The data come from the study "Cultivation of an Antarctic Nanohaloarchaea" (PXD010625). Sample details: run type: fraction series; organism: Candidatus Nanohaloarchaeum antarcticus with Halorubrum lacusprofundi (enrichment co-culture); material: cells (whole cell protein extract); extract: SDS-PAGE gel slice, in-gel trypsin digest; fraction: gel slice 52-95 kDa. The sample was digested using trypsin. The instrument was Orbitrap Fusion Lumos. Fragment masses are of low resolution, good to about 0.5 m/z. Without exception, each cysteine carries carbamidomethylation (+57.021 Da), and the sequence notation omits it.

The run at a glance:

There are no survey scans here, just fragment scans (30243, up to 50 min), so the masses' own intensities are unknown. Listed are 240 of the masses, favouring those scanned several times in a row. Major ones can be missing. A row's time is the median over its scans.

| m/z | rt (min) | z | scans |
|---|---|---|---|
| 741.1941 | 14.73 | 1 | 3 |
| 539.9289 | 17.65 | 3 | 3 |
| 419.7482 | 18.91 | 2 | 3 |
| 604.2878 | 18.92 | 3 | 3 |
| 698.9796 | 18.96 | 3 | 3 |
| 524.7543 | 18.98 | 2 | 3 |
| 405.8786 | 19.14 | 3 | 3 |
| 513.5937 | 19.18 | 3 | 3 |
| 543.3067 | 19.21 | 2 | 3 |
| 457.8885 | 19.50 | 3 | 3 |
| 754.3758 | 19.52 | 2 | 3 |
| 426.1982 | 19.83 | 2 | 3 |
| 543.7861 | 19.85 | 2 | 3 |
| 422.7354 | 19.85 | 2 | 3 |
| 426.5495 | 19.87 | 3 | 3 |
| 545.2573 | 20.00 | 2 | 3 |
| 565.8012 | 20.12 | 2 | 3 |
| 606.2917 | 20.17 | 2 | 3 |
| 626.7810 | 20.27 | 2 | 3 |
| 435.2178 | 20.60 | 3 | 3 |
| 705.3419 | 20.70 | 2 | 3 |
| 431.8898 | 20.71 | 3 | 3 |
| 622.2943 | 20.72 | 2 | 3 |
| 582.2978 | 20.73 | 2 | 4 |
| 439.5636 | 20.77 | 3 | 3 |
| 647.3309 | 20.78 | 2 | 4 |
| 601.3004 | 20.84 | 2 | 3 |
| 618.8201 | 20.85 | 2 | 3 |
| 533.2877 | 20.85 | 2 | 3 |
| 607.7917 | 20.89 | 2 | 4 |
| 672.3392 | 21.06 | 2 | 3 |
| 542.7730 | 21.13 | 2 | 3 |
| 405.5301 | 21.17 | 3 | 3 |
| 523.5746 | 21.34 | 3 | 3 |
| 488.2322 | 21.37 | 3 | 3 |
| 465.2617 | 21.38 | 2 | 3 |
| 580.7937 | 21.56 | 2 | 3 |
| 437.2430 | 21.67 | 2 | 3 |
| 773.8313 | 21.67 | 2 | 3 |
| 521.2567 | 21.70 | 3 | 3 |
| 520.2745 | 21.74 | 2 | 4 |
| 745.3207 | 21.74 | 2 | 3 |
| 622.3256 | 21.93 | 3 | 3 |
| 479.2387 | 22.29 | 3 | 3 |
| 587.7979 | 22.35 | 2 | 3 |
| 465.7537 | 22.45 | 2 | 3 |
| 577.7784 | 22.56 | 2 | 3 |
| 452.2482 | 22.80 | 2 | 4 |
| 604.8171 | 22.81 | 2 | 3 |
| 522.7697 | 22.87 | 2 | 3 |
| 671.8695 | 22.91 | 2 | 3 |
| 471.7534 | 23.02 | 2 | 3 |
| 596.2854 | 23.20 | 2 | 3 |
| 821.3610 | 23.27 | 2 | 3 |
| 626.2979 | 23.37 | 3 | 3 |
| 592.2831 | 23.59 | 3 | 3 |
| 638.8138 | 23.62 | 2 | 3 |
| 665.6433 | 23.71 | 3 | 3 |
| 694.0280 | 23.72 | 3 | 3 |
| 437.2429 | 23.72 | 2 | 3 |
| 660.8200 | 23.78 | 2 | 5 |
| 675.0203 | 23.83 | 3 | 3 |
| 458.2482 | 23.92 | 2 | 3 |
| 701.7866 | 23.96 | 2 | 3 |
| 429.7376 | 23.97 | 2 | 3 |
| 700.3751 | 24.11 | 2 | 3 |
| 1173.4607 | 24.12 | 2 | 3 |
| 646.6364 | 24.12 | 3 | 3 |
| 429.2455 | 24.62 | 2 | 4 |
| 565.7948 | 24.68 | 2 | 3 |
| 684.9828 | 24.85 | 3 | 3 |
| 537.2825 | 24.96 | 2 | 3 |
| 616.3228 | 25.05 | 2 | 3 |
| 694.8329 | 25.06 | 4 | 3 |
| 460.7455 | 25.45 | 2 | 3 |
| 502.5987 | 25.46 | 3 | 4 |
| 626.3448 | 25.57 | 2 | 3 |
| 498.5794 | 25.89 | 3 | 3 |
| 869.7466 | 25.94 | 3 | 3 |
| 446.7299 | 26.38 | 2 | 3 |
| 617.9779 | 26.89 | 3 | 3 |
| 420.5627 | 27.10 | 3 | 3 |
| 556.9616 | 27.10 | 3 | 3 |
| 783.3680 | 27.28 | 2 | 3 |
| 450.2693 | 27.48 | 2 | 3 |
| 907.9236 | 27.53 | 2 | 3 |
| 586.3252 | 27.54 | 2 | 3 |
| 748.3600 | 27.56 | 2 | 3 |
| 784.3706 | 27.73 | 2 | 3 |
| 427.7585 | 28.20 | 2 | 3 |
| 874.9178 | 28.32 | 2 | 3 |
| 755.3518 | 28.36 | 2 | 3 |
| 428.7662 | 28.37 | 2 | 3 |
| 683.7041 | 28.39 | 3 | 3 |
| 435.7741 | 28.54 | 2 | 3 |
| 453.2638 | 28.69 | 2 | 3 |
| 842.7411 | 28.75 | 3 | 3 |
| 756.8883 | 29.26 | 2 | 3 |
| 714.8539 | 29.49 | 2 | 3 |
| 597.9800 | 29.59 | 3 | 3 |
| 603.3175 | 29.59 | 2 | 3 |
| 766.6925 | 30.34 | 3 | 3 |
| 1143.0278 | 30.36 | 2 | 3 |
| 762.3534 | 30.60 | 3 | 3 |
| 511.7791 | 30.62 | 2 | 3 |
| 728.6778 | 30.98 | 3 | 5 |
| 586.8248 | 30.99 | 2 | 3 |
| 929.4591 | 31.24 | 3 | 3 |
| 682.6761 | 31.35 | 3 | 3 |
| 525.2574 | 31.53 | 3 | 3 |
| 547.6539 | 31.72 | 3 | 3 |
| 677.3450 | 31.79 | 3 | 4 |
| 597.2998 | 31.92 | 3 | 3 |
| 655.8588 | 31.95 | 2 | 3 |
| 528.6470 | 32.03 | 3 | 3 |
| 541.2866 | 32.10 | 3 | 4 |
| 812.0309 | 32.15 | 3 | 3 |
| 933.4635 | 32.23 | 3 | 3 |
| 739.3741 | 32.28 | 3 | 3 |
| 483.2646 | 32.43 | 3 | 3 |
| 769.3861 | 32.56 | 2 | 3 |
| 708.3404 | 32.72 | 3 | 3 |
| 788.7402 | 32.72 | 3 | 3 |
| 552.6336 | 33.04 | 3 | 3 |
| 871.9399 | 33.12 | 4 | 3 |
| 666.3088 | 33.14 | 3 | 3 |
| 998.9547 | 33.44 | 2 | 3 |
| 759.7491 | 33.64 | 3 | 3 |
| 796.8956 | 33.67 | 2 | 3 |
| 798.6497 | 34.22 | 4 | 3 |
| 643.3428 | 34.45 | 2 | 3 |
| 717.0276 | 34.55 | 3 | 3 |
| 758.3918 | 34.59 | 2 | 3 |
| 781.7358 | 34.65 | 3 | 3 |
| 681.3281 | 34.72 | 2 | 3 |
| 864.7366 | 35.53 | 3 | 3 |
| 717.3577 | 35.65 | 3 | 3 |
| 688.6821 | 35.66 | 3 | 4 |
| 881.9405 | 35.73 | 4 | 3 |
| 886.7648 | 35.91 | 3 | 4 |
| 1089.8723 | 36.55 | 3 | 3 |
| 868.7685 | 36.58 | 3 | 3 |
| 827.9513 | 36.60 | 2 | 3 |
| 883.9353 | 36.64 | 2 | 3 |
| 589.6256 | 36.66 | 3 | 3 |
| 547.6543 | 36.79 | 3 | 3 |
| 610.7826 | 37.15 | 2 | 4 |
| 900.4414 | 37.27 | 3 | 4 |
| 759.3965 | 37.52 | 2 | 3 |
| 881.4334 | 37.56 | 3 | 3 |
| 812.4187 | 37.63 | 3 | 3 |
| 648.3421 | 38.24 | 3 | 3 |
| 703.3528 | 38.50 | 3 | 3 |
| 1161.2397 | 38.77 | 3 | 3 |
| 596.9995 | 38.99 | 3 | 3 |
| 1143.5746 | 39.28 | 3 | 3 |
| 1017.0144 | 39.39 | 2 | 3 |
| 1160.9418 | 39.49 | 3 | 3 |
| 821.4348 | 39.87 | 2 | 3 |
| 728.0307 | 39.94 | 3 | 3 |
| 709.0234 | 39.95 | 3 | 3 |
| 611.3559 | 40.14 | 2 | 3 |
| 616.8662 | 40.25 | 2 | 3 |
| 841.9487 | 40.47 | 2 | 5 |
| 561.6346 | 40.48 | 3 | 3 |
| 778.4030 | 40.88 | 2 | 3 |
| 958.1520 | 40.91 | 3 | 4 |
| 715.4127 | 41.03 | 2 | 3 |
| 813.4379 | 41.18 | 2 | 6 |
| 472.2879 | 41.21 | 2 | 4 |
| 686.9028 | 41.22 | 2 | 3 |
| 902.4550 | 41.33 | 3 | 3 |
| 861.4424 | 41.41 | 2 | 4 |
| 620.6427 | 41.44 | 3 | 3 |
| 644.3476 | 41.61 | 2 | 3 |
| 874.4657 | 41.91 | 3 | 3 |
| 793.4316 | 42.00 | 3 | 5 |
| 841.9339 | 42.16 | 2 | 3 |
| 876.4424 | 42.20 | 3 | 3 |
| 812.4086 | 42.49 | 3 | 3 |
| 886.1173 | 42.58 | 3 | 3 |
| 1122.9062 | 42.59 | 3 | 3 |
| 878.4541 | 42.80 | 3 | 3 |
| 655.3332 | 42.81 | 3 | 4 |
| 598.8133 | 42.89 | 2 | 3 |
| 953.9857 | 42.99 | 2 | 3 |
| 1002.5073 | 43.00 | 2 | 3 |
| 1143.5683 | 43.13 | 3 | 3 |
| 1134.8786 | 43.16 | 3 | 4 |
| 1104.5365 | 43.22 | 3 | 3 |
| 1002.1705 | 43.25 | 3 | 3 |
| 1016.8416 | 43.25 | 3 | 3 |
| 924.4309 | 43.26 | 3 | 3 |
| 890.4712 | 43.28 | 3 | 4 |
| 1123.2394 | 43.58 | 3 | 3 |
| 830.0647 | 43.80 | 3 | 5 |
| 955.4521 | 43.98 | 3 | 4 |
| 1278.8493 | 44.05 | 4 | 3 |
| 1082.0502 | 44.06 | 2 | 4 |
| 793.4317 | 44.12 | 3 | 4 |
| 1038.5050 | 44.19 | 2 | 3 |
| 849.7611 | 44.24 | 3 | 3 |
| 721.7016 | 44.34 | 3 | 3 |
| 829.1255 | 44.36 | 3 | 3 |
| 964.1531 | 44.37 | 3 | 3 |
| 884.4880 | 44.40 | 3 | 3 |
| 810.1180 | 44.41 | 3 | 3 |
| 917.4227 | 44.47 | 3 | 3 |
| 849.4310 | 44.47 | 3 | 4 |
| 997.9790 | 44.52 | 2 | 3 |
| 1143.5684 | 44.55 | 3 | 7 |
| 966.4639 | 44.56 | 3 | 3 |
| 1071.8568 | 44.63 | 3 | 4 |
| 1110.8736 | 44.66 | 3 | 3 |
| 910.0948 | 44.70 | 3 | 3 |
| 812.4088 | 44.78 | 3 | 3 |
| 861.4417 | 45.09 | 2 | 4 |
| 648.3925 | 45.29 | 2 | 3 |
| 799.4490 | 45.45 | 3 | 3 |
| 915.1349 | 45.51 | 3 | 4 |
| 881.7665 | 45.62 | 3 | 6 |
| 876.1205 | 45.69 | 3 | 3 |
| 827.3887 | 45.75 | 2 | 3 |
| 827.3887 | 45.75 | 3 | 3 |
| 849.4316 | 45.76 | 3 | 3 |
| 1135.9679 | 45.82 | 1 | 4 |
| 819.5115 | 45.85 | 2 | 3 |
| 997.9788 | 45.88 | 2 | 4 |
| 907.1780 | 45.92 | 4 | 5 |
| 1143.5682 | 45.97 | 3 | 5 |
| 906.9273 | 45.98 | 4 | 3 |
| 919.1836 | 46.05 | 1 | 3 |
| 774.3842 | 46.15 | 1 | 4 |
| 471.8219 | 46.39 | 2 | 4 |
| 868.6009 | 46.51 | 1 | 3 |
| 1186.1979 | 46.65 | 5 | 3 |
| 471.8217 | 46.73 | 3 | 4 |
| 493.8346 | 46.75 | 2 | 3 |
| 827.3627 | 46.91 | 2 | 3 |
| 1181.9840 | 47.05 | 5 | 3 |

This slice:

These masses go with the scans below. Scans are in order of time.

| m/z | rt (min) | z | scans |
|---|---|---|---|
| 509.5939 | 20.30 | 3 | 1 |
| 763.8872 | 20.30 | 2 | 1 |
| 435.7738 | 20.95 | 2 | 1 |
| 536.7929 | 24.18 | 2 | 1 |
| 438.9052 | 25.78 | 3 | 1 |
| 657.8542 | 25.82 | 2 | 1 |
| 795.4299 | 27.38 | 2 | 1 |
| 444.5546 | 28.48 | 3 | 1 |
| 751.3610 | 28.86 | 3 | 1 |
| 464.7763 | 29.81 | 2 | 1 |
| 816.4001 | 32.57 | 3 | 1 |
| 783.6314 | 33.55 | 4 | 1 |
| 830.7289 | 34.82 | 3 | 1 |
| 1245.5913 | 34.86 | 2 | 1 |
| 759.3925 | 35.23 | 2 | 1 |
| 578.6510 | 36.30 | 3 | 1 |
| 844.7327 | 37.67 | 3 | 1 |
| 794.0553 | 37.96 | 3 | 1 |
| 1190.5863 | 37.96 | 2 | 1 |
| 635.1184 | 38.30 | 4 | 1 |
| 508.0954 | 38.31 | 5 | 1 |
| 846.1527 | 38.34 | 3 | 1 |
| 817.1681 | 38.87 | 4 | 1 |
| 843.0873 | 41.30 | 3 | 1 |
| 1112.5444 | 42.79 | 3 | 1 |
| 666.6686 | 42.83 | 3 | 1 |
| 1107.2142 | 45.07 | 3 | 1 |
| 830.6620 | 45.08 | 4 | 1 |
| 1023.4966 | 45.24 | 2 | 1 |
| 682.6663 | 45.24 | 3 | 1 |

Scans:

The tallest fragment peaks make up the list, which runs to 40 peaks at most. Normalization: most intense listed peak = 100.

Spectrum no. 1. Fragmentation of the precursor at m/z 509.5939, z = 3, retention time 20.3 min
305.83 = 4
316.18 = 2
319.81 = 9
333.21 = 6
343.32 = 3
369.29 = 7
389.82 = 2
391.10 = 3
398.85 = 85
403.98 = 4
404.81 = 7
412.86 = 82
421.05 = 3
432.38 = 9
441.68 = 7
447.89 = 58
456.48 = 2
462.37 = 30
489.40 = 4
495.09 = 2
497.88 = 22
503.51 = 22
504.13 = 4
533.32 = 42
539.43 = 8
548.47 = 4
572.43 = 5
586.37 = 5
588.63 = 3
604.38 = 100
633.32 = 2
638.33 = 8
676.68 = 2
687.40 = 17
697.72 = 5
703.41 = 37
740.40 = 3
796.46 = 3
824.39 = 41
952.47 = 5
Best match: ADERGTGHVATVTGR
Posterior probability: 0.99
Peaks accounted for: [(333.21, "y3"), (398.85, "b12+++ or y12-H2O+++"), (412.86, "b8++"), (432.38, "y4"), (447.89, "y13+++"), (462.37, "b9++"), (497.88, "b10++"), (533.32, "y5"), (539.43, "b11-H2O++"), (548.47, "b11++"), (586.37, "y6-H2O"), (604.38, "y6"), (687.40, "b7"), (703.41, "y7"), (824.39, "b8")]

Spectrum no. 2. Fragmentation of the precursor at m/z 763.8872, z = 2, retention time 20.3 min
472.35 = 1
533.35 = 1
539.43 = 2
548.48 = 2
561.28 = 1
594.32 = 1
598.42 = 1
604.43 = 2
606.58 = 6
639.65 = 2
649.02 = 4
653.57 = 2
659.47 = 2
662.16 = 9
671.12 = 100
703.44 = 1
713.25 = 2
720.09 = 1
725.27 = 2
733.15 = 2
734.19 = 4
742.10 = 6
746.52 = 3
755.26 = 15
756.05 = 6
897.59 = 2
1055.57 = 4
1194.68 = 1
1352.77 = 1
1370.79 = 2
Best match: ADERGTGHVATVTGR
Posterior probability: 0.99
Peaks accounted for: [(472.35, "b4"), (533.35, "y5"), (604.43, "y6"), (606.58, "y12++"), (662.16, "y13-H2O++"), (671.12, "y13++"), (755.26, "prec-H2O++"), (1055.57, "y11"), (1352.77, "b14")]

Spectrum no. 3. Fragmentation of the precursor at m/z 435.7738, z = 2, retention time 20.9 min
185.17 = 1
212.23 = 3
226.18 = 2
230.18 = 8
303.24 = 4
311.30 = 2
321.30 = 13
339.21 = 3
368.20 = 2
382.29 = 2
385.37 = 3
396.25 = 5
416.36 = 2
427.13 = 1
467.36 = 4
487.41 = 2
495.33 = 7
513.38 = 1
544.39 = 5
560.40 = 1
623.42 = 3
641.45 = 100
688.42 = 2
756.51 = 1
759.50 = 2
Best match: TKPGAIGVK
Posterior probability: 0.99
Peaks accounted for: [(212.23, "b2-H2O"), (230.18, "b2"), (303.24, "y3"), (321.30, "y7++"), (385.37, "y8++"), (416.36, "y4"), (544.39, "y6"), (623.42, "y7-H2O"), (641.45, "y7")]

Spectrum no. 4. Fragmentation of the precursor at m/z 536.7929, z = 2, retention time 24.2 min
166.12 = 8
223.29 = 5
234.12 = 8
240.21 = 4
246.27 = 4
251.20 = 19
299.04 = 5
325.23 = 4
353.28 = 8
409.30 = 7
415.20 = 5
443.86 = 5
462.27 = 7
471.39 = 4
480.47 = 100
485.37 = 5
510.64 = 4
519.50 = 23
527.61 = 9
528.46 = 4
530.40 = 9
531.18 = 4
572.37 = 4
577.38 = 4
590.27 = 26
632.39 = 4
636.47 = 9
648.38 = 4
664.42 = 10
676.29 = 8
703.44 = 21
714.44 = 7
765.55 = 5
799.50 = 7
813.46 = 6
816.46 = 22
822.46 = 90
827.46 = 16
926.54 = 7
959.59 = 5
Best match: LHGEGGLYVK
Posterior probability: 0.99
Peaks accounted for: [(223.29, "a2"), (246.27, "y2"), (251.20, "b2"), (480.47, "y9++"), (527.61, "prec-H2O++"), (636.47, "y6"), (664.42, "b7"), (765.55, "y7"), (799.50, "a8"), (822.46, "y8"), (827.46, "b8"), (926.54, "b9"), (959.59, "y9")]

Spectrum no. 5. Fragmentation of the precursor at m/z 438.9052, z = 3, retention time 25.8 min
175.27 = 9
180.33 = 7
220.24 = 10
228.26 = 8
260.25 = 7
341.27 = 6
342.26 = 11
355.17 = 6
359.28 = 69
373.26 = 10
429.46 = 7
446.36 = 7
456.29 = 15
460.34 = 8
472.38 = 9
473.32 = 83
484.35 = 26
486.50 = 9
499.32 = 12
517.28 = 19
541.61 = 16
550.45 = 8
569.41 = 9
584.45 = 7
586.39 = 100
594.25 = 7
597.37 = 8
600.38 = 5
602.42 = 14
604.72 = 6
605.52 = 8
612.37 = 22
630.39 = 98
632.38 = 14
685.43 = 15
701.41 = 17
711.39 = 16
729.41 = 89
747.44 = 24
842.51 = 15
Best match: KEDGSLVLNPSR
Posterior probability: 0.99
Peaks accounted for: [(175.27, "y1"), (180.33, "y3++"), (341.27, "y3-H2O"), (342.26, "y3-NH3"), (355.17, "b3-H2O"), (359.28, "y3"), (373.26, "b3"), (456.29, "y4-NH3"), (473.32, "y4"), (499.32, "b5-H2O"), (517.28, "b5"), (569.41, "y5-NH3"), (586.39, "y5"), (612.37, "b6-H2O"), (630.39, "b6"), (685.43, "y6"), (711.39, "b7-H2O"), (729.41, "b7"), (842.51, "b8")]

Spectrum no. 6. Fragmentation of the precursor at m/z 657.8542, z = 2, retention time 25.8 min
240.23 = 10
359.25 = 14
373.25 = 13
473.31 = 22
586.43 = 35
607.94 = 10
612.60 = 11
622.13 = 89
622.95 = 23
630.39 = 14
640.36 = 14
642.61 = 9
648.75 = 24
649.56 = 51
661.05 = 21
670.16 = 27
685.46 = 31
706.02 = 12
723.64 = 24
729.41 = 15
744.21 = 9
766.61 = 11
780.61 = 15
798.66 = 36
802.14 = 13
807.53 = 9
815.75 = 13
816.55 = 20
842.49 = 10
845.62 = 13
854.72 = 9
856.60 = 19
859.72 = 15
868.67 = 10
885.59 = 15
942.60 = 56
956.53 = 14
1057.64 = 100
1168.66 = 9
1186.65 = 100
The same neutral mass as scan 5, at another charge and at about the same time. Recurring here: scan 5's b3, b6, b7, b8, y3, y4, y5 and y6.
Best match: KEDGSLVLNPSR
Posterior probability: 0.99
Peaks accounted for: [(240.23, "b2-H2O"), (359.25, "y3"), (373.25, "b3"), (473.31, "y4"), (586.43, "y5"), (630.39, "b6"), (648.75, "prec-H2O++"), (685.46, "y6"), (729.41, "b7"), (780.61, "y7-H2O"), (798.66, "y7"), (842.49, "b8"), (885.59, "y8"), (942.60, "y9"), (956.53, "b9"), (1057.64, "y10"), (1168.66, "y11-H2O"), (1186.65, "y11")]

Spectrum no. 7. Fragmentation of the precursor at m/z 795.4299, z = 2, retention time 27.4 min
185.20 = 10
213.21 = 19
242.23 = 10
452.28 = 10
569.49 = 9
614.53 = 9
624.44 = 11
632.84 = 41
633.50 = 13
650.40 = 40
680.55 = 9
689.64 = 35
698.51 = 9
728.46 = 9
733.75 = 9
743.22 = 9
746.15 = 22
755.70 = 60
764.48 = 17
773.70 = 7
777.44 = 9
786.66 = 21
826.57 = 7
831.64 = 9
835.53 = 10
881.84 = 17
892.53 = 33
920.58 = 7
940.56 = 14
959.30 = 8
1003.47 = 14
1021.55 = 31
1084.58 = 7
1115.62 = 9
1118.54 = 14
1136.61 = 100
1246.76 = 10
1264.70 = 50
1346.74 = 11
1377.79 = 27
Best match: VLLKDEGANPTGTFK
Posterior probability: 0.99
Peaks accounted for: [(185.20, "a2"), (213.21, "b2"), (452.28, "y4"), (569.49, "b5"), (632.84, "y12++"), (650.40, "y6"), (680.55, "b6-H2O or y13-H2O++"), (689.64, "y13++"), (698.51, "b6"), (746.15, "y14++"), (755.70, "b7"), (764.48, "y7"), (786.66, "prec-H2O++"), (826.57, "b8"), (835.53, "y8"), (892.53, "y9"), (940.56, "b9"), (1003.47, "y10-H2O"), (1021.55, "y10"), (1118.54, "y11-H2O"), (1136.61, "y11"), (1246.76, "y12-H2O"), (1264.70, "y12"), (1377.79, "y13")]

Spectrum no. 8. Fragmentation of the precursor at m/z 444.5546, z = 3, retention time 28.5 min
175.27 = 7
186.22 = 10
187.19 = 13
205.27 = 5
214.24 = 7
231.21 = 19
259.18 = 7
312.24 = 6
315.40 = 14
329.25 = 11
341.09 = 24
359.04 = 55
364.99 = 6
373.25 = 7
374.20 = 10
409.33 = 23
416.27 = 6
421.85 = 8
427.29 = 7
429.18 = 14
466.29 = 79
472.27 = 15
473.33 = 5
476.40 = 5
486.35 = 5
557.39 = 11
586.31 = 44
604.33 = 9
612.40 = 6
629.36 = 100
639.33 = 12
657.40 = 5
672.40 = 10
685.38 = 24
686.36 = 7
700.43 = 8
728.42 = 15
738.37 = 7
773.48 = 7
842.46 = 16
Best match: QFDVNVYGPHR
Posterior probability: 0.99
Peaks accounted for: [(175.27, "y1"), (205.27, "y3++"), (259.18, "b2-NH3"), (312.24, "y2"), (315.40, "y5++"), (364.99, "y6++"), (373.25, "b3-H2O"), (374.20, "b3-NH3"), (409.33, "y3"), (421.85, "y7++"), (466.29, "y4"), (472.27, "b4-H2O"), (586.31, "b5-H2O"), (604.33, "b5"), (612.40, "y5-NH3"), (629.36, "y5"), (685.38, "b6-H2O"), (728.42, "y6"), (842.46, "y7")]

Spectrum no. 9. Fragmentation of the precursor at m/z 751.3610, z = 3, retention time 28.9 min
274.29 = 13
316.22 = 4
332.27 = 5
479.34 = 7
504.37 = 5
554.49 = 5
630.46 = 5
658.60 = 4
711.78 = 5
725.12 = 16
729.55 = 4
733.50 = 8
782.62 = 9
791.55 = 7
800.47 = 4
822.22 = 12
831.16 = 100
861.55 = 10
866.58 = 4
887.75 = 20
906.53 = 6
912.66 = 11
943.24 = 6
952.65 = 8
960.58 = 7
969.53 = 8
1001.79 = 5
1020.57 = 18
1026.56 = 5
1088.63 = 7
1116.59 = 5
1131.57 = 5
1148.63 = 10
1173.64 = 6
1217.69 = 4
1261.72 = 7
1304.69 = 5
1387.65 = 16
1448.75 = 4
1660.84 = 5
Best match: YSVDLPDGSTEQVQTKDDVR
Posterior probability: 0.90
Peaks accounted for: [(274.29, "y2"), (332.27, "b3-H2O"), (504.37, "y4"), (733.50, "y6"), (861.55, "y7"), (906.53, "a9"), (943.24, "y17-H2O++"), (960.58, "y8"), (1001.79, "y18++"), (1088.63, "y9"), (1217.69, "y10")]

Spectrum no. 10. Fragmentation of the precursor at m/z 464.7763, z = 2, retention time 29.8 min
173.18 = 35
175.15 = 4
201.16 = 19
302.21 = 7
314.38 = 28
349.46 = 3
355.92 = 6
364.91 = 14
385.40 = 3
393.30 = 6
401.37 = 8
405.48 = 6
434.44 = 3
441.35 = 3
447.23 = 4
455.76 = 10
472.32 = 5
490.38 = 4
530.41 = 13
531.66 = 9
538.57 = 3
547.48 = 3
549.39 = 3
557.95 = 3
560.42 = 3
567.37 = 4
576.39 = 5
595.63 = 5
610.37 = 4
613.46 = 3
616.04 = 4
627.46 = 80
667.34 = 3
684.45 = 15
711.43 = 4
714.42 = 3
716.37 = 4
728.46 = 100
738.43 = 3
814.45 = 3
Best match: TVTPELLR
Posterior probability: 0.90
Peaks accounted for: [(173.18, "a2"), (175.15, "y1"), (201.16, "b2"), (302.21, "b3"), (314.38, "y5++"), (364.91, "y6++"), (401.37, "y3"), (455.76, "prec-H2O++"), (530.41, "y4"), (610.37, "y5-NH3"), (627.46, "y5"), (711.43, "y6-NH3"), (728.46, "y6")]

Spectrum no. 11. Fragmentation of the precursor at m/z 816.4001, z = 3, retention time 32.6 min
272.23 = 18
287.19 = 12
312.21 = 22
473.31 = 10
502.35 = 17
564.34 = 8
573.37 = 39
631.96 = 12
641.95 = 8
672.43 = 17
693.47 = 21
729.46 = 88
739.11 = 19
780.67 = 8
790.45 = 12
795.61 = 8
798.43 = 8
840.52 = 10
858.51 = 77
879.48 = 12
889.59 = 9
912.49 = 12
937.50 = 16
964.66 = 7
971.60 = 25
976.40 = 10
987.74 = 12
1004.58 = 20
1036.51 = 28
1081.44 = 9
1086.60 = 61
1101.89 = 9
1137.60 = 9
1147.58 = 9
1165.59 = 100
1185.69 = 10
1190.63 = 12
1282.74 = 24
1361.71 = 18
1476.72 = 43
Best match: TGQWPTHEVEPVDIEGVATEPR
Posterior probability: 0.99
Peaks accounted for: [(272.23, "y2"), (287.19, "b3"), (473.31, "b4"), (502.35, "y4"), (573.37, "y5"), (631.96, "b11++"), (641.95, "y12++"), (672.43, "y6"), (729.46, "y7"), (739.11, "b13++"), (790.45, "b7-H2O"), (795.61, "b14++"), (840.52, "y8-H2O"), (858.51, "y8"), (879.48, "b16-H2O++"), (937.50, "b8"), (964.66, "b18-H2O++"), (971.60, "y9"), (1036.51, "b9"), (1081.44, "y19++"), (1086.60, "y10"), (1147.58, "b10-H2O"), (1165.59, "b10"), (1185.69, "y11"), (1282.74, "y12"), (1361.71, "b12"), (1476.72, "b13")]

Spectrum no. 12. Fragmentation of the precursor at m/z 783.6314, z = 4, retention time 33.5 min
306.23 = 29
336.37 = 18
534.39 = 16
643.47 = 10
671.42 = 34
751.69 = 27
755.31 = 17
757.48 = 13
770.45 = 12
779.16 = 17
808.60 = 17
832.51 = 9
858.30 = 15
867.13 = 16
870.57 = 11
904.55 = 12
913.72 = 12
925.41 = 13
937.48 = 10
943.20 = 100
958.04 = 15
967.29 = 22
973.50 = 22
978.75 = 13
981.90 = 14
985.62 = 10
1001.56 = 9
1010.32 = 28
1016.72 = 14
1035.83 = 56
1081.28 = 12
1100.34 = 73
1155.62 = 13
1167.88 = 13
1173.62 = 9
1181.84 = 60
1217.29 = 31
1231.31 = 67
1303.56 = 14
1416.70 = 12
Best match: DVVSRAELTEVNEGRGIEDEYVHLDMR
Posterior probability: 0.99
Peaks accounted for: [(306.23, "y2"), (336.37, "y5++"), (534.39, "y4"), (671.42, "y5"), (757.48, "b7"), (770.45, "y6"), (779.16, "prec-H2O++++"), (867.13, "b23+++"), (870.57, "b8"), (904.55, "b17-H2O++ or b24+++"), (913.72, "b17++"), (943.20, "b25+++"), (958.04, "y16-H2O++"), (967.29, "y16++"), (973.50, "y25+++"), (1016.72, "y17++"), (1035.83, "b19++"), (1081.28, "y18++"), (1100.34, "b20++"), (1181.84, "b21++"), (1231.31, "b22++")]

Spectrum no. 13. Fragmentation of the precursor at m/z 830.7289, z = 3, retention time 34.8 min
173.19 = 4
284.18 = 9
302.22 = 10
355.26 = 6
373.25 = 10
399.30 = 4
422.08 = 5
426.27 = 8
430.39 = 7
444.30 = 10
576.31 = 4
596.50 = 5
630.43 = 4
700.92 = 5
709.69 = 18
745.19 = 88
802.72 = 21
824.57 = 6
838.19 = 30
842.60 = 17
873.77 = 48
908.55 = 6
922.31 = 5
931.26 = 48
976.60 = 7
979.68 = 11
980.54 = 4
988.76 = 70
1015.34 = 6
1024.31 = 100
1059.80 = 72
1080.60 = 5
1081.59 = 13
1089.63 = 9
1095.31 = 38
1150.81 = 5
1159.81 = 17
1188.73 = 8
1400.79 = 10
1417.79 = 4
Best match: ATEAAADDAADAPEAYDALLDRVR
Posterior probability: 0.99
Peaks accounted for: [(173.19, "b2"), (284.18, "b3-H2O"), (302.22, "b3"), (355.26, "b4-H2O"), (373.25, "b4"), (422.08, "y7++"), (426.27, "b5-H2O"), (430.39, "y3"), (444.30, "b5"), (596.50, "y10++"), (630.43, "b7"), (709.69, "y12++"), (745.19, "y13++"), (802.72, "y14++"), (824.57, "y7-H2O"), (838.19, "y15++"), (842.60, "y7"), (873.77, "y16++"), (931.26, "y17++"), (979.68, "y18-H2O++"), (988.76, "y18++"), (1024.31, "y19++"), (1059.80, "y20++"), (1095.31, "y21++"), (1150.81, "y22-H2O++"), (1159.81, "y22++"), (1400.79, "y12-NH3"), (1417.79, "y12")]

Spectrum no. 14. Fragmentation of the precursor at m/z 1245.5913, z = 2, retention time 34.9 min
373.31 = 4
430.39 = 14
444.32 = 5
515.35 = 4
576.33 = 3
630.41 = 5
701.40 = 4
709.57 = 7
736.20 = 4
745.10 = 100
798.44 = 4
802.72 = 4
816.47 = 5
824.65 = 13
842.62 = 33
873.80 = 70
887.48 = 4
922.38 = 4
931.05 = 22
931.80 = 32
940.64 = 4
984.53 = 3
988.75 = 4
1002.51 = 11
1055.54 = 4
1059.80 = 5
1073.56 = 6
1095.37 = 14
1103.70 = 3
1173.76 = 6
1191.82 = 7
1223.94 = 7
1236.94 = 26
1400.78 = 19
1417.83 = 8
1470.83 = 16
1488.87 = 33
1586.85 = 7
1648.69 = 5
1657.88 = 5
The same neutral mass as scan 13, in a different charge state and at about the same time. The peaks in common include scan 13's y12++, y13++, y14++, y16++, y17++, y18++, y20++ and y21++.
Best match: ATEAAADDAADAPEAYDALLDRVR
Posterior probability: 0.99
Peaks accounted for: [(373.31, "b4"), (430.39, "y3"), (444.32, "b5"), (515.35, "b6"), (630.41, "b7"), (709.57, "y12++"), (745.10, "y13++"), (798.44, "b9-H2O"), (802.72, "y14++"), (816.47, "b9"), (824.65, "y7-H2O"), (842.62, "y7"), (873.80, "y16++"), (887.48, "b10"), (931.05, "y17++"), (940.64, "y8-NH3"), (984.53, "b11-H2O"), (988.75, "y18++"), (1002.51, "b11"), (1055.54, "b12-H2O"), (1059.80, "y20++"), (1073.56, "b12"), (1095.37, "y21++"), (1103.70, "y9-NH3"), (1173.76, "y10-H2O"), (1191.82, "y10"), (1236.94, "prec-H2O++"), (1400.78, "y12-NH3"), (1417.83, "y12"), (1470.83, "y13-H2O"), (1488.87, "y13"), (1586.85, "y14-NH3"), (1648.69, "b17"), (1657.88, "y15-NH3")]

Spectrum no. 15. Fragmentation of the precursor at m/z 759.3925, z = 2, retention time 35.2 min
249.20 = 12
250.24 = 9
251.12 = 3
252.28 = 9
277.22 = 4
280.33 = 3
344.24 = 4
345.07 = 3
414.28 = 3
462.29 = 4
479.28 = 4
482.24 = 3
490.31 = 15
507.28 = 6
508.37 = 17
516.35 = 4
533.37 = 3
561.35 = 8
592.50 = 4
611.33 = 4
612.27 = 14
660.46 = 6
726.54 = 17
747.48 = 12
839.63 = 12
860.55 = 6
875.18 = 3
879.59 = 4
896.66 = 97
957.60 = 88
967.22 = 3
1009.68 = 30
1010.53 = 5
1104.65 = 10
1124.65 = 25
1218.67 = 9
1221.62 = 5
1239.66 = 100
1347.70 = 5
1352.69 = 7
Best match: AVENFPISGIPMSR
Posterior probability: 0.99
Peaks accounted for: [(414.28, "b4"), (479.28, "y9++"), (490.31, "y4"), (533.37, "a5"), (561.35, "b5"), (660.46, "y6"), (747.48, "y7"), (860.55, "y8"), (957.60, "y9"), (1104.65, "y10"), (1218.67, "y11"), (1239.66, "b12-NH3"), (1347.70, "y12")]

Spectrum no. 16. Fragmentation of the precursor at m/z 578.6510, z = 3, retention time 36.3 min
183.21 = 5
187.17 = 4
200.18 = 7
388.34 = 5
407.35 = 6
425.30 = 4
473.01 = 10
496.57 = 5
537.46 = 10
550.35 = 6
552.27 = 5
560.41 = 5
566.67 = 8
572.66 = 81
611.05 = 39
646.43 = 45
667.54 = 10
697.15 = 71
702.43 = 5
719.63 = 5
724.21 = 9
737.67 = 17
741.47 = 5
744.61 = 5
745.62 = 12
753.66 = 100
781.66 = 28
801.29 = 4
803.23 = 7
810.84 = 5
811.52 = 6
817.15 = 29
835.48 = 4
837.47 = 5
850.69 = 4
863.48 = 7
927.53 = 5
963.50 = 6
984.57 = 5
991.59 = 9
Best match: QVLTAFESVLAADGRR selected as M+1
Posterior probability: 0.99
Peaks accounted for: [(200.18, "a2"), (388.34, "y3"), (473.01, "y9++"), (537.46, "y10++"), (572.66, "prec-H2O+++"), (611.05, "y11++"), (646.43, "y12++"), (697.15, "y13++"), (741.47, "y7-NH3"), (753.66, "y14++"), (803.23, "y15++"), (927.53, "y9-NH3")]

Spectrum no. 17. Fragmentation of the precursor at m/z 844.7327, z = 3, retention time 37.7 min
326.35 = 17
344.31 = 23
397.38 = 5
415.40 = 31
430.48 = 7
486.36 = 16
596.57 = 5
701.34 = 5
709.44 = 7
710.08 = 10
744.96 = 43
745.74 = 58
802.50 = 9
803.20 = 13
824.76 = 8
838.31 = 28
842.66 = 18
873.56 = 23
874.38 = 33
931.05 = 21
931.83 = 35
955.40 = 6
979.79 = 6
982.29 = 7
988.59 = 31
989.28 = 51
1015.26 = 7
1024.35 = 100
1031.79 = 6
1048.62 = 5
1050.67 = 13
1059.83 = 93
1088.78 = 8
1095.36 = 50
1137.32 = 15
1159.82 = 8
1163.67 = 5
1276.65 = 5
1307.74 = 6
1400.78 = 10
Relative to scan 14, the neutral mass is about 42.01 Da heavier. The peaks in common include that scan's y12++, y13++, y14++, y16++, y17++, y18++, y20++ and y21++. Shifted by that mass: scan 14's b4 to 415.40, b5 to 486.36.
Best match: [+42.0106]-ATEAAADDAADAPEAYDALLDRVR
Posterior probability: 0.99
Peaks accounted for: [(326.35, "b3-H2O"), (344.31, "b3"), (397.38, "b4-H2O"), (415.40, "b4"), (430.48, "y3"), (486.36, "b5"), (596.57, "y10++"), (709.44, "y12++"), (744.96, "y13++"), (802.50, "y14++"), (824.76, "y7-H2O"), (838.31, "y15++"), (842.66, "y7"), (873.56, "y16++"), (931.05, "y17++"), (979.79, "y18-H2O++"), (988.59, "y18++"), (1015.26, "y19-H2O++"), (1024.35, "y19++"), (1050.67, "y20-H2O++"), (1059.83, "y20++"), (1095.36, "y21++"), (1159.82, "y22++"), (1400.78, "y12-NH3")]

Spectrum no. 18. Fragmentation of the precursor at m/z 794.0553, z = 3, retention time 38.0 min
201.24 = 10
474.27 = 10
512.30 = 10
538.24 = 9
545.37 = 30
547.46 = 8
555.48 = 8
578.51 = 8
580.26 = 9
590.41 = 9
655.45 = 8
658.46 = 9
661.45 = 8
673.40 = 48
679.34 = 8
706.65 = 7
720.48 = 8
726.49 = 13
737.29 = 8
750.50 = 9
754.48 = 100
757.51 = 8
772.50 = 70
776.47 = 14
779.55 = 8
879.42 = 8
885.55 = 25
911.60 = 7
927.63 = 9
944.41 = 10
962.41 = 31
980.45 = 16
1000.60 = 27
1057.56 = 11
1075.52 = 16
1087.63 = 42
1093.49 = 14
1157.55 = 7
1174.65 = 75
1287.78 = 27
Best match: EVADDYDATLLSSDIVQAEVAR
Posterior probability: 0.99
Peaks accounted for: [(201.24, "a2"), (474.27, "y4"), (512.30, "b5-H2O"), (545.37, "y5"), (547.46, "b10++"), (655.45, "y6-H2O"), (673.40, "y6"), (754.48, "y7-H2O"), (772.50, "y7"), (879.42, "b8"), (885.55, "y8"), (962.41, "b9-H2O"), (980.45, "b9"), (1000.60, "y9"), (1075.52, "b10-H2O"), (1087.63, "y10"), (1093.49, "b10"), (1157.55, "y11-NH3"), (1174.65, "y11"), (1287.78, "y12")]

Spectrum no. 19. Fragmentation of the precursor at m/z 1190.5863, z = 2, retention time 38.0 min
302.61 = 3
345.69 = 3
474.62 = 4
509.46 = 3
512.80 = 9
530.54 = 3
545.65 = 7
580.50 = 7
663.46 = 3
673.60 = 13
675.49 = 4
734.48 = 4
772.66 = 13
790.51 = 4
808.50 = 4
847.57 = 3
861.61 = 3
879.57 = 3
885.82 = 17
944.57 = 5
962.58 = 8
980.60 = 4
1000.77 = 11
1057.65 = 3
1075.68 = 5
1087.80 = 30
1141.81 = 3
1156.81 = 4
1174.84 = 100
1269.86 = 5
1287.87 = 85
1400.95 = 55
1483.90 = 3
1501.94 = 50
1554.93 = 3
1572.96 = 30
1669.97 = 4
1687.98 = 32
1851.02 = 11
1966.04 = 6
Same neutral mass as scan 18, in a different charge state and at about the same time. Recurring here: that scan's y5, y6, y7, y8, y9, y10, y11 and y12.
Best match: EVADDYDATLLSSDIVQAEVAR
Posterior probability: 0.90
Peaks accounted for: [(474.62, "y4"), (530.54, "b5"), (545.65, "y5"), (673.60, "y6"), (675.49, "b6-H2O"), (772.66, "y7"), (790.51, "b7-H2O"), (808.50, "b7"), (861.61, "b8-H2O"), (879.57, "b8"), (885.82, "y8"), (962.58, "b9-H2O"), (980.60, "b9"), (1000.77, "y9"), (1075.68, "b10-H2O"), (1087.80, "y10"), (1156.81, "y11-H2O"), (1174.84, "y11"), (1269.86, "y12-H2O"), (1287.87, "y12"), (1400.95, "y13"), (1483.90, "y14-H2O"), (1501.94, "y14"), (1554.93, "y15-H2O"), (1572.96, "y15"), (1669.97, "y16-H2O"), (1687.98, "y16"), (1851.02, "y17"), (1966.04, "y18")]

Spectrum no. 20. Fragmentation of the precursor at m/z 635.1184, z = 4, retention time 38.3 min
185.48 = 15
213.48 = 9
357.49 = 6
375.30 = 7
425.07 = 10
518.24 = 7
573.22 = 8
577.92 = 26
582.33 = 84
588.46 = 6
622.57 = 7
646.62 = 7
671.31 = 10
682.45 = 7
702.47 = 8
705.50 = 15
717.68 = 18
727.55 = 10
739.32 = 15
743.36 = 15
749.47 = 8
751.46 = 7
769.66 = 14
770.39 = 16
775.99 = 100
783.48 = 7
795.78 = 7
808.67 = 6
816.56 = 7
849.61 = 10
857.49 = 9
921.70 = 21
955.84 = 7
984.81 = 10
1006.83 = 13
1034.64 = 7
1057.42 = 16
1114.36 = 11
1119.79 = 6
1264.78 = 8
Best match: VLPNTGLEHVIVTEIADLHKPLK selected as M+1
Posterior probability: 0.99
Peaks accounted for: [(213.48, "b2"), (357.49, "y3"), (518.24, "y9++"), (582.33, "b6"), (622.57, "y5"), (682.45, "y12++"), (705.50, "y19+++"), (717.68, "y6-H2O"), (727.55, "b20+++"), (739.32, "y13++"), (769.66, "y21-H2O+++"), (808.67, "b15++"), (857.49, "y15++"), (921.70, "y8 or y16++"), (1006.83, "y18++"), (1034.64, "y9"), (1057.42, "y19++"), (1114.36, "y20++"), (1264.78, "y11")]

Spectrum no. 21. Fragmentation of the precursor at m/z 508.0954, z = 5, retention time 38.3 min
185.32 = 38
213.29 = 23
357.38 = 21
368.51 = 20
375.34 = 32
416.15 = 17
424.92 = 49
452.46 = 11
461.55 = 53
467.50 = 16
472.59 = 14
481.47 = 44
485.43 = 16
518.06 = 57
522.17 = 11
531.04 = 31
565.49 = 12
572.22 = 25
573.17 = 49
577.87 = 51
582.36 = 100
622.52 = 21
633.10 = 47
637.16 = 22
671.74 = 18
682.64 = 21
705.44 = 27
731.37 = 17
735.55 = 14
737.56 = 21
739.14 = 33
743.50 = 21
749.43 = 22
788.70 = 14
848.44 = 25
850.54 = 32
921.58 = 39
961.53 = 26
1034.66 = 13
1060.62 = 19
Best match: VLPNTGLEHVIVTEIADLHKPLK
Posterior probability: 0.99
Peaks accounted for: [(185.32, "a2"), (213.29, "b2"), (357.38, "y3"), (368.51, "y6++"), (461.55, "y8++"), (481.47, "b9++"), (485.43, "y4"), (518.06, "y9++"), (531.04, "b10++"), (582.36, "b6"), (622.52, "y5"), (633.10, "y11++"), (637.16, "b12++"), (671.74, "y18+++"), (682.64, "y12++"), (705.44, "y19+++"), (735.55, "y6"), (739.14, "y13++"), (788.70, "y14++"), (850.54, "y7"), (921.58, "y8"), (961.53, "b9"), (1034.66, "y9"), (1060.62, "b10")]

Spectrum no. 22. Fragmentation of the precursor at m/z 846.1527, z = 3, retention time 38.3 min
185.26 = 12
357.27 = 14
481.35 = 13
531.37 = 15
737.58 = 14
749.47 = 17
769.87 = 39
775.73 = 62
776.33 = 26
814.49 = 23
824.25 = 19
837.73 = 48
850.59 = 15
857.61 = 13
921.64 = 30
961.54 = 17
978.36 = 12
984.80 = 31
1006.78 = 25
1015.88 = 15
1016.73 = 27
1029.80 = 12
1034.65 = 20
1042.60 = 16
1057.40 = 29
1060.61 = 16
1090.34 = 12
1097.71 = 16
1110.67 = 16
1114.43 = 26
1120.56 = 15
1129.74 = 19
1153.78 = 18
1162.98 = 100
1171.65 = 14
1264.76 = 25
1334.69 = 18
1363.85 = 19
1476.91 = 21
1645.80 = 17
Same neutral mass as scan 21, at another charge and at about the same time. Recurring here: scan 21's b9, b9++, b10, y3, y7 and y9.
Best match: VLPNTGLEHVIVTEIADLHKPLK
Posterior probability: 0.99
Peaks accounted for: [(185.26, "a2"), (357.27, "y3"), (481.35, "b9++"), (775.73, "y21+++"), (850.59, "y7"), (921.64, "y8 or y16++"), (961.54, "b9"), (978.36, "y17++"), (1006.78, "y18++"), (1016.73, "y9-H2O"), (1034.65, "y9"), (1042.60, "b10-H2O"), (1057.40, "y19++"), (1060.61, "b10"), (1114.43, "y20++"), (1153.78, "y21-H2O++"), (1162.98, "y21++"), (1264.76, "y11"), (1363.85, "y12"), (1476.91, "y13")]

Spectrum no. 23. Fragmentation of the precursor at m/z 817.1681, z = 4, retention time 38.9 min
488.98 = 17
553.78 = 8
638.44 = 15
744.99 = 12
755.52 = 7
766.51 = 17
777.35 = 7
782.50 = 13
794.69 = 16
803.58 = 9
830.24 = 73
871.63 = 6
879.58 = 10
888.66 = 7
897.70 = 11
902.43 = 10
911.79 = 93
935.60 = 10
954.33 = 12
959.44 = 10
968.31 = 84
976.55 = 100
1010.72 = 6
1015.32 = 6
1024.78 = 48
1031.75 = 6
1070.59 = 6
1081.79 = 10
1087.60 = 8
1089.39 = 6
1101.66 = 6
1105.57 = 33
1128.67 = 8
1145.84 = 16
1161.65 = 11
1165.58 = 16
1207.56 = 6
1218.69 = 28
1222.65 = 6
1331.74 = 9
Best match: KLDPERGHIDPDDVAYLILEPIQGEGGYR
Posterior probability: 0.90
Peaks accounted for: [(488.98, "y9++"), (638.44, "y6"), (744.99, "b13++"), (766.51, "y7"), (794.69, "b14++"), (830.24, "b15++"), (879.58, "y8"), (902.43, "b16-H2O++"), (911.79, "b16++"), (968.31, "b17++"), (976.55, "y9"), (1024.78, "b18++"), (1087.60, "y10-H2O"), (1101.66, "y20-H2O++"), (1105.57, "y10"), (1145.84, "b20++"), (1161.65, "b10"), (1218.69, "y11"), (1331.74, "y12")]

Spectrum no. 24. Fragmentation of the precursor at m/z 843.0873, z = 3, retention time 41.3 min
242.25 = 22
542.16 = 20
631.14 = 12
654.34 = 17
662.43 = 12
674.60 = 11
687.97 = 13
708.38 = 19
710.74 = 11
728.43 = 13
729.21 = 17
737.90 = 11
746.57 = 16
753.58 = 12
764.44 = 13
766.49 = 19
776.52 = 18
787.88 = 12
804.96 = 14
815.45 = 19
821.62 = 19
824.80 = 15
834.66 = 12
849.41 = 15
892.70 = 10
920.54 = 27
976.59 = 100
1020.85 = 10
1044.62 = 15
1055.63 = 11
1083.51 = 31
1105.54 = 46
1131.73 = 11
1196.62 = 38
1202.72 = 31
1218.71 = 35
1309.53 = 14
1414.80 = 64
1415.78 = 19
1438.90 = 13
Against scan 23, this peptide measures about 738.40 Da lighter. Recurring here: scan 23's y7, y9, y10 and y11. Shifted by that mass, divided by the ion's charge: that scan's b16++ to 542.16 (b10++ here), b20++ to 776.52 (b14++ here).
Best match: GHIDPDDVAYLILEPIQGEGGYR
Posterior probability: 0.90
Peaks accounted for: [(542.16, "b10++"), (766.49, "y7"), (776.52, "b14++"), (849.41, "b8"), (920.54, "b9"), (976.59, "y9"), (1083.51, "b10"), (1105.54, "y10"), (1196.62, "b11"), (1218.71, "y11")]

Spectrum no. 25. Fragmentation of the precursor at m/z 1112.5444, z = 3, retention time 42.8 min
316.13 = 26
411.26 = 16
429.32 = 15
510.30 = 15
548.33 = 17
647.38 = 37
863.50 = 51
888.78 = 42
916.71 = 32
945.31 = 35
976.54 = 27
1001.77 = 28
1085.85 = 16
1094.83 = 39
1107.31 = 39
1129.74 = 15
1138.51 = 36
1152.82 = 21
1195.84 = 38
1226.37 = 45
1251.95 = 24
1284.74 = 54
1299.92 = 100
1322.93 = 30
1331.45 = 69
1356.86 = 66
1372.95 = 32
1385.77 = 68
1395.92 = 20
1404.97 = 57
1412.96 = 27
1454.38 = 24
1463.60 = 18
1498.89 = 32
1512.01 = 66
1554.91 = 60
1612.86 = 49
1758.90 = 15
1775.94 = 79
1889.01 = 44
Best match: EGELVM[+15.9949]GTIDSWLIYNLTGNHITDVTNASR
Posterior probability: 0.99
Peaks accounted for: [(316.13, "b3"), (411.26, "b4-H2O"), (429.32, "b4 or y4-H2O"), (510.30, "b5-H2O"), (548.33, "y5"), (647.38, "y6"), (863.50, "y8"), (888.78, "y16++"), (945.31, "y17++"), (976.54, "y9"), (1001.77, "y18++"), (1085.85, "y19-H2O++"), (1094.83, "y19++"), (1138.51, "y20++"), (1195.84, "y21++"), (1251.95, "y22++"), (1284.74, "y12"), (1322.93, "y24-NH3++"), (1331.45, "y24++"), (1385.77, "y13"), (1395.92, "y25-H2O++"), (1404.97, "y25++"), (1454.38, "y26++"), (1498.89, "y14"), (1612.86, "y15"), (1758.90, "y16-NH3"), (1775.94, "y16"), (1889.01, "y17")]

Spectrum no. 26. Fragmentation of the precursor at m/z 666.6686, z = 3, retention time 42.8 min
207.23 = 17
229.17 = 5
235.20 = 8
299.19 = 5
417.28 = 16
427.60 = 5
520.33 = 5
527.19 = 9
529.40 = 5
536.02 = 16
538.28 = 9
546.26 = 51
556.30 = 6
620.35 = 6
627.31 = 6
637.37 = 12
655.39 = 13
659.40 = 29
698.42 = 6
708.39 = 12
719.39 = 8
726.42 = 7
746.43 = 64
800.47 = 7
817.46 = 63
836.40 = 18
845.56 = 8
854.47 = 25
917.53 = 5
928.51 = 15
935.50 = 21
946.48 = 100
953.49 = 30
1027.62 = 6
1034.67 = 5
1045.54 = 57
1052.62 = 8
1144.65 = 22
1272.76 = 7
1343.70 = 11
Best match: SFGTYVAQVVEASIENQR
Posterior probability: 0.99
Peaks accounted for: [(207.23, "a2"), (235.20, "b2"), (417.28, "y3"), (527.19, "b10++"), (529.40, "y4-NH3"), (538.28, "b5-H2O"), (546.26, "y4"), (556.30, "b5"), (655.39, "b6"), (659.40, "y5"), (698.42, "a7"), (708.39, "b7-H2O"), (726.42, "b7"), (746.43, "y6"), (800.47, "y7-NH3"), (817.46, "y7"), (836.40, "b8-H2O"), (854.47, "b8"), (928.51, "y8-H2O"), (935.50, "b9-H2O"), (946.48, "y8"), (953.49, "b9"), (1027.62, "y9-H2O"), (1034.67, "b10-H2O"), (1045.54, "y9"), (1052.62, "b10"), (1144.65, "y10"), (1272.76, "y11"), (1343.70, "y12")]

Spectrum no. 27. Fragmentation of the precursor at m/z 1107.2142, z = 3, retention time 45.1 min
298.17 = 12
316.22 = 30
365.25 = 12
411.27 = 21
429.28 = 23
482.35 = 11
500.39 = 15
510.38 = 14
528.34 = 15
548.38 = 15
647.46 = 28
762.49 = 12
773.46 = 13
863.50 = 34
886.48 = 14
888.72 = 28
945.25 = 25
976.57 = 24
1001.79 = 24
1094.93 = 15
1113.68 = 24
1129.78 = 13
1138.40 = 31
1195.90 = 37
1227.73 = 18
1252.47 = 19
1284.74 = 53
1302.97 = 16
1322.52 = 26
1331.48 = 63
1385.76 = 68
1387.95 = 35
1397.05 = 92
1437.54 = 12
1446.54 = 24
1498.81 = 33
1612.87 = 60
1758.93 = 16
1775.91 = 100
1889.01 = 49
Relative to scan 25, the neutral mass is about 15.99 Da lighter. Shared peaks include scan 25's y16++, y17, y17++, y18++, y19++, y20++, y21++ and y24++. Moved by the same mass, divided by the ion's charge: that scan's y25++ to 1397.05, y26++ to 1446.54.
Best match: EGELVMGTIDSWLIYNLTGNHITDVTNASR
Posterior probability: 0.99
Peaks accounted for: [(298.17, "b3-H2O"), (316.22, "b3"), (411.27, "b4-H2O"), (429.28, "b4"), (500.39, "a5"), (510.38, "b5-H2O"), (528.34, "b5"), (548.38, "y5"), (647.46, "y6"), (762.49, "y7"), (863.50, "y8"), (888.72, "y16++"), (945.25, "y17++"), (976.57, "y9"), (1001.79, "y18++"), (1094.93, "y19++"), (1113.68, "y10"), (1138.40, "y20++"), (1195.90, "y21++"), (1227.73, "y11"), (1252.47, "y22++"), (1284.74, "y12"), (1302.97, "y23++"), (1331.48, "y24++"), (1385.76, "y13"), (1387.95, "y25-H2O++"), (1397.05, "y25++"), (1437.54, "b26++ or y26-H2O++"), (1446.54, "y26++"), (1498.81, "y14"), (1612.87, "y15"), (1758.93, "y16-NH3"), (1775.91, "y16"), (1889.01, "y17")]

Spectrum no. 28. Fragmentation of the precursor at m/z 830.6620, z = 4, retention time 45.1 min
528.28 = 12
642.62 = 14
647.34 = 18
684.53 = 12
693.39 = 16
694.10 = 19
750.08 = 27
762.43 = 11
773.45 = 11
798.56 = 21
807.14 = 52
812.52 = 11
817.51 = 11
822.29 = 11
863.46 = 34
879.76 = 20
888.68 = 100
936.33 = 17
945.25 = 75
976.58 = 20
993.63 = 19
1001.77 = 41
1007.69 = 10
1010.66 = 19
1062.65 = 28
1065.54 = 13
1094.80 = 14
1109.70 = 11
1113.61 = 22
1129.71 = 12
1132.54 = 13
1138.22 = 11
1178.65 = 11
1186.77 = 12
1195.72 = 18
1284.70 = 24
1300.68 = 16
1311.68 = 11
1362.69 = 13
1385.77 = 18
Same neutral mass as scan 27, in a different charge state and at about the same time. Recurring here: scan 27's y12, y13, y16++, y17++, y18++, y19++, y20++ and y21++.
Best match: EGELVMGTIDSWLIYNLTGNHITDVTNASR
Posterior probability: 0.99
Peaks accounted for: [(528.28, "b5"), (647.34, "y6"), (693.39, "y13++"), (750.08, "y14++"), (762.43, "y7"), (807.14, "y15++"), (817.51, "b8"), (863.46, "y8"), (888.68, "y16++"), (945.25, "y17++"), (976.58, "y9"), (1001.77, "y18++"), (1094.80, "y19++"), (1113.61, "y10"), (1132.54, "b11"), (1138.22, "y20++"), (1186.77, "y21-H2O++"), (1195.72, "y21++"), (1284.70, "y12"), (1300.68, "b12-H2O"), (1385.77, "y13")]

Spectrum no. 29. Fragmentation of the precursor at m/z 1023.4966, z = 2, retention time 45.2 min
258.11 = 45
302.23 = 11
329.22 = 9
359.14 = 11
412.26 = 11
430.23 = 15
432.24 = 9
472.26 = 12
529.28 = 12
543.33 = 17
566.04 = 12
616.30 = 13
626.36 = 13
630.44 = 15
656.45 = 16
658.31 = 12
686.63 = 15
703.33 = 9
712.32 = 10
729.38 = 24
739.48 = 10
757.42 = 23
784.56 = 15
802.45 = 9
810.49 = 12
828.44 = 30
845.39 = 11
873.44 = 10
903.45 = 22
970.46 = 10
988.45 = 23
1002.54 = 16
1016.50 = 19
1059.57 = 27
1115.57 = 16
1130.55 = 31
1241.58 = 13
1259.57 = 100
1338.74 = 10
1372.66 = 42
Best match: AWVGDDLACAAEIITAEGAI
Posterior probability: 0.90
Peaks accounted for: [(258.11, "b2"), (329.22, "a3"), (529.28, "b5"), (543.33, "y6-H2O"), (616.30, "a6"), (626.36, "b6-H2O"), (656.45, "y7-H2O"), (729.38, "a7"), (739.48, "b7-H2O"), (757.42, "b7"), (810.49, "b8-H2O"), (828.44, "b8"), (970.46, "b9-H2O"), (988.45, "b9"), (1059.57, "b10"), (1130.55, "b11"), (1241.58, "b12-H2O"), (1259.57, "b12"), (1372.66, "b13")]

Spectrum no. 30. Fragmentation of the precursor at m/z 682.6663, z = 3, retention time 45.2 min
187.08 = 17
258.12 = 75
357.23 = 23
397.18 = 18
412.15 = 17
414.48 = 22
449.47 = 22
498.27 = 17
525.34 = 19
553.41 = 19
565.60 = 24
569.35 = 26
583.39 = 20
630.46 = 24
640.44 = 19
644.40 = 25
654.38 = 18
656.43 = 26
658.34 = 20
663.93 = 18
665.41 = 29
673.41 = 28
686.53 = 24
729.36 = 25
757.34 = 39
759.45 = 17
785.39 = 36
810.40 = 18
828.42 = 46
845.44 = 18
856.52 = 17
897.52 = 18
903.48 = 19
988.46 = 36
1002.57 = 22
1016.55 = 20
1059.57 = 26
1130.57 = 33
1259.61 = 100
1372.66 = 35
The same neutral mass as scan 29, at another charge and at about the same time. Shared peaks include that scan's b2, b7, b8, b9, b10, b11, b12 and b13.
Best match: AWVGDDLACAAEIITAEGAI
Posterior probability: 0.99
Peaks accounted for: [(258.12, "b2"), (357.23, "b3"), (565.60, "b11++"), (630.46, "b12++"), (644.40, "b6"), (656.43, "y7-H2O"), (729.36, "a7"), (757.34, "b7"), (810.40, "b8-H2O"), (828.42, "b8"), (988.46, "b9"), (1059.57, "b10"), (1130.57, "b11"), (1259.61, "b12"), (1372.66, "b13")]

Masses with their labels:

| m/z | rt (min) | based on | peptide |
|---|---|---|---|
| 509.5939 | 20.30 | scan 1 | ADERGTGHVATVTGR |
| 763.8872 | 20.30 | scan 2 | ADERGTGHVATVTGR |
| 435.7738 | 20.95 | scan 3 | TKPGAIGVK |
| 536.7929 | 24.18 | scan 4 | LHGEGGLYVK |
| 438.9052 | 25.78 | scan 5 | KEDGSLVLNPSR |
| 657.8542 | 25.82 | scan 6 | KEDGSLVLNPSR |
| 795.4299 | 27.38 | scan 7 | VLLKDEGANPTGTFK |
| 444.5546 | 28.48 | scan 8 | QFDVNVYGPHR |
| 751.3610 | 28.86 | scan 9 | YSVDLPDGSTEQVQTKDDVR |
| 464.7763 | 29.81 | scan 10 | TVTPELLR |
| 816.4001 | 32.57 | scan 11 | TGQWPTHEVEPVDIEGVATEPR |
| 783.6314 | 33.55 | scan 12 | DVVSRAELTEVNEGRGIEDEYVHLDMR |
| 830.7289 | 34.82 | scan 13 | ATEAAADDAADAPEAYDALLDRVR |
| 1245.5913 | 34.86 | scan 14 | ATEAAADDAADAPEAYDALLDRVR |
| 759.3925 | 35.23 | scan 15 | AVENFPISGIPMSR |
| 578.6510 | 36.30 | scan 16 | QVLTAFESVLAADGRR selected as M+1 |
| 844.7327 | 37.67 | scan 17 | [+42.0106]-ATEAAADDAADAPEAYDALLDRVR |
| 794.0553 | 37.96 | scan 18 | EVADDYDATLLSSDIVQAEVAR |
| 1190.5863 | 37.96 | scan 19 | EVADDYDATLLSSDIVQAEVAR |
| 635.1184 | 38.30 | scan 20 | VLPNTGLEHVIVTEIADLHKPLK selected as M+1 |
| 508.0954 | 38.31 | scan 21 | VLPNTGLEHVIVTEIADLHKPLK |
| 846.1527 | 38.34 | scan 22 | VLPNTGLEHVIVTEIADLHKPLK |
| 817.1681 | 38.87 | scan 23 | KLDPERGHIDPDDVAYLILEPIQGEGGYR |
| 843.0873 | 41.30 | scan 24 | GHIDPDDVAYLILEPIQGEGGYR |
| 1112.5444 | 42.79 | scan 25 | EGELVM[+15.9949]GTIDSWLIYNLTGNHITDVTNASR |
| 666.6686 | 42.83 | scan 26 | SFGTYVAQVVEASIENQR |
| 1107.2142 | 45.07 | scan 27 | EGELVMGTIDSWLIYNLTGNHITDVTNASR |
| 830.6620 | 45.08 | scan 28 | EGELVMGTIDSWLIYNLTGNHITDVTNASR |
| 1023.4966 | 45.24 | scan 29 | AWVGDDLACAAEIITAEGAI |
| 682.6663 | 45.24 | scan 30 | AWVGDDLACAAEIITAEGAI |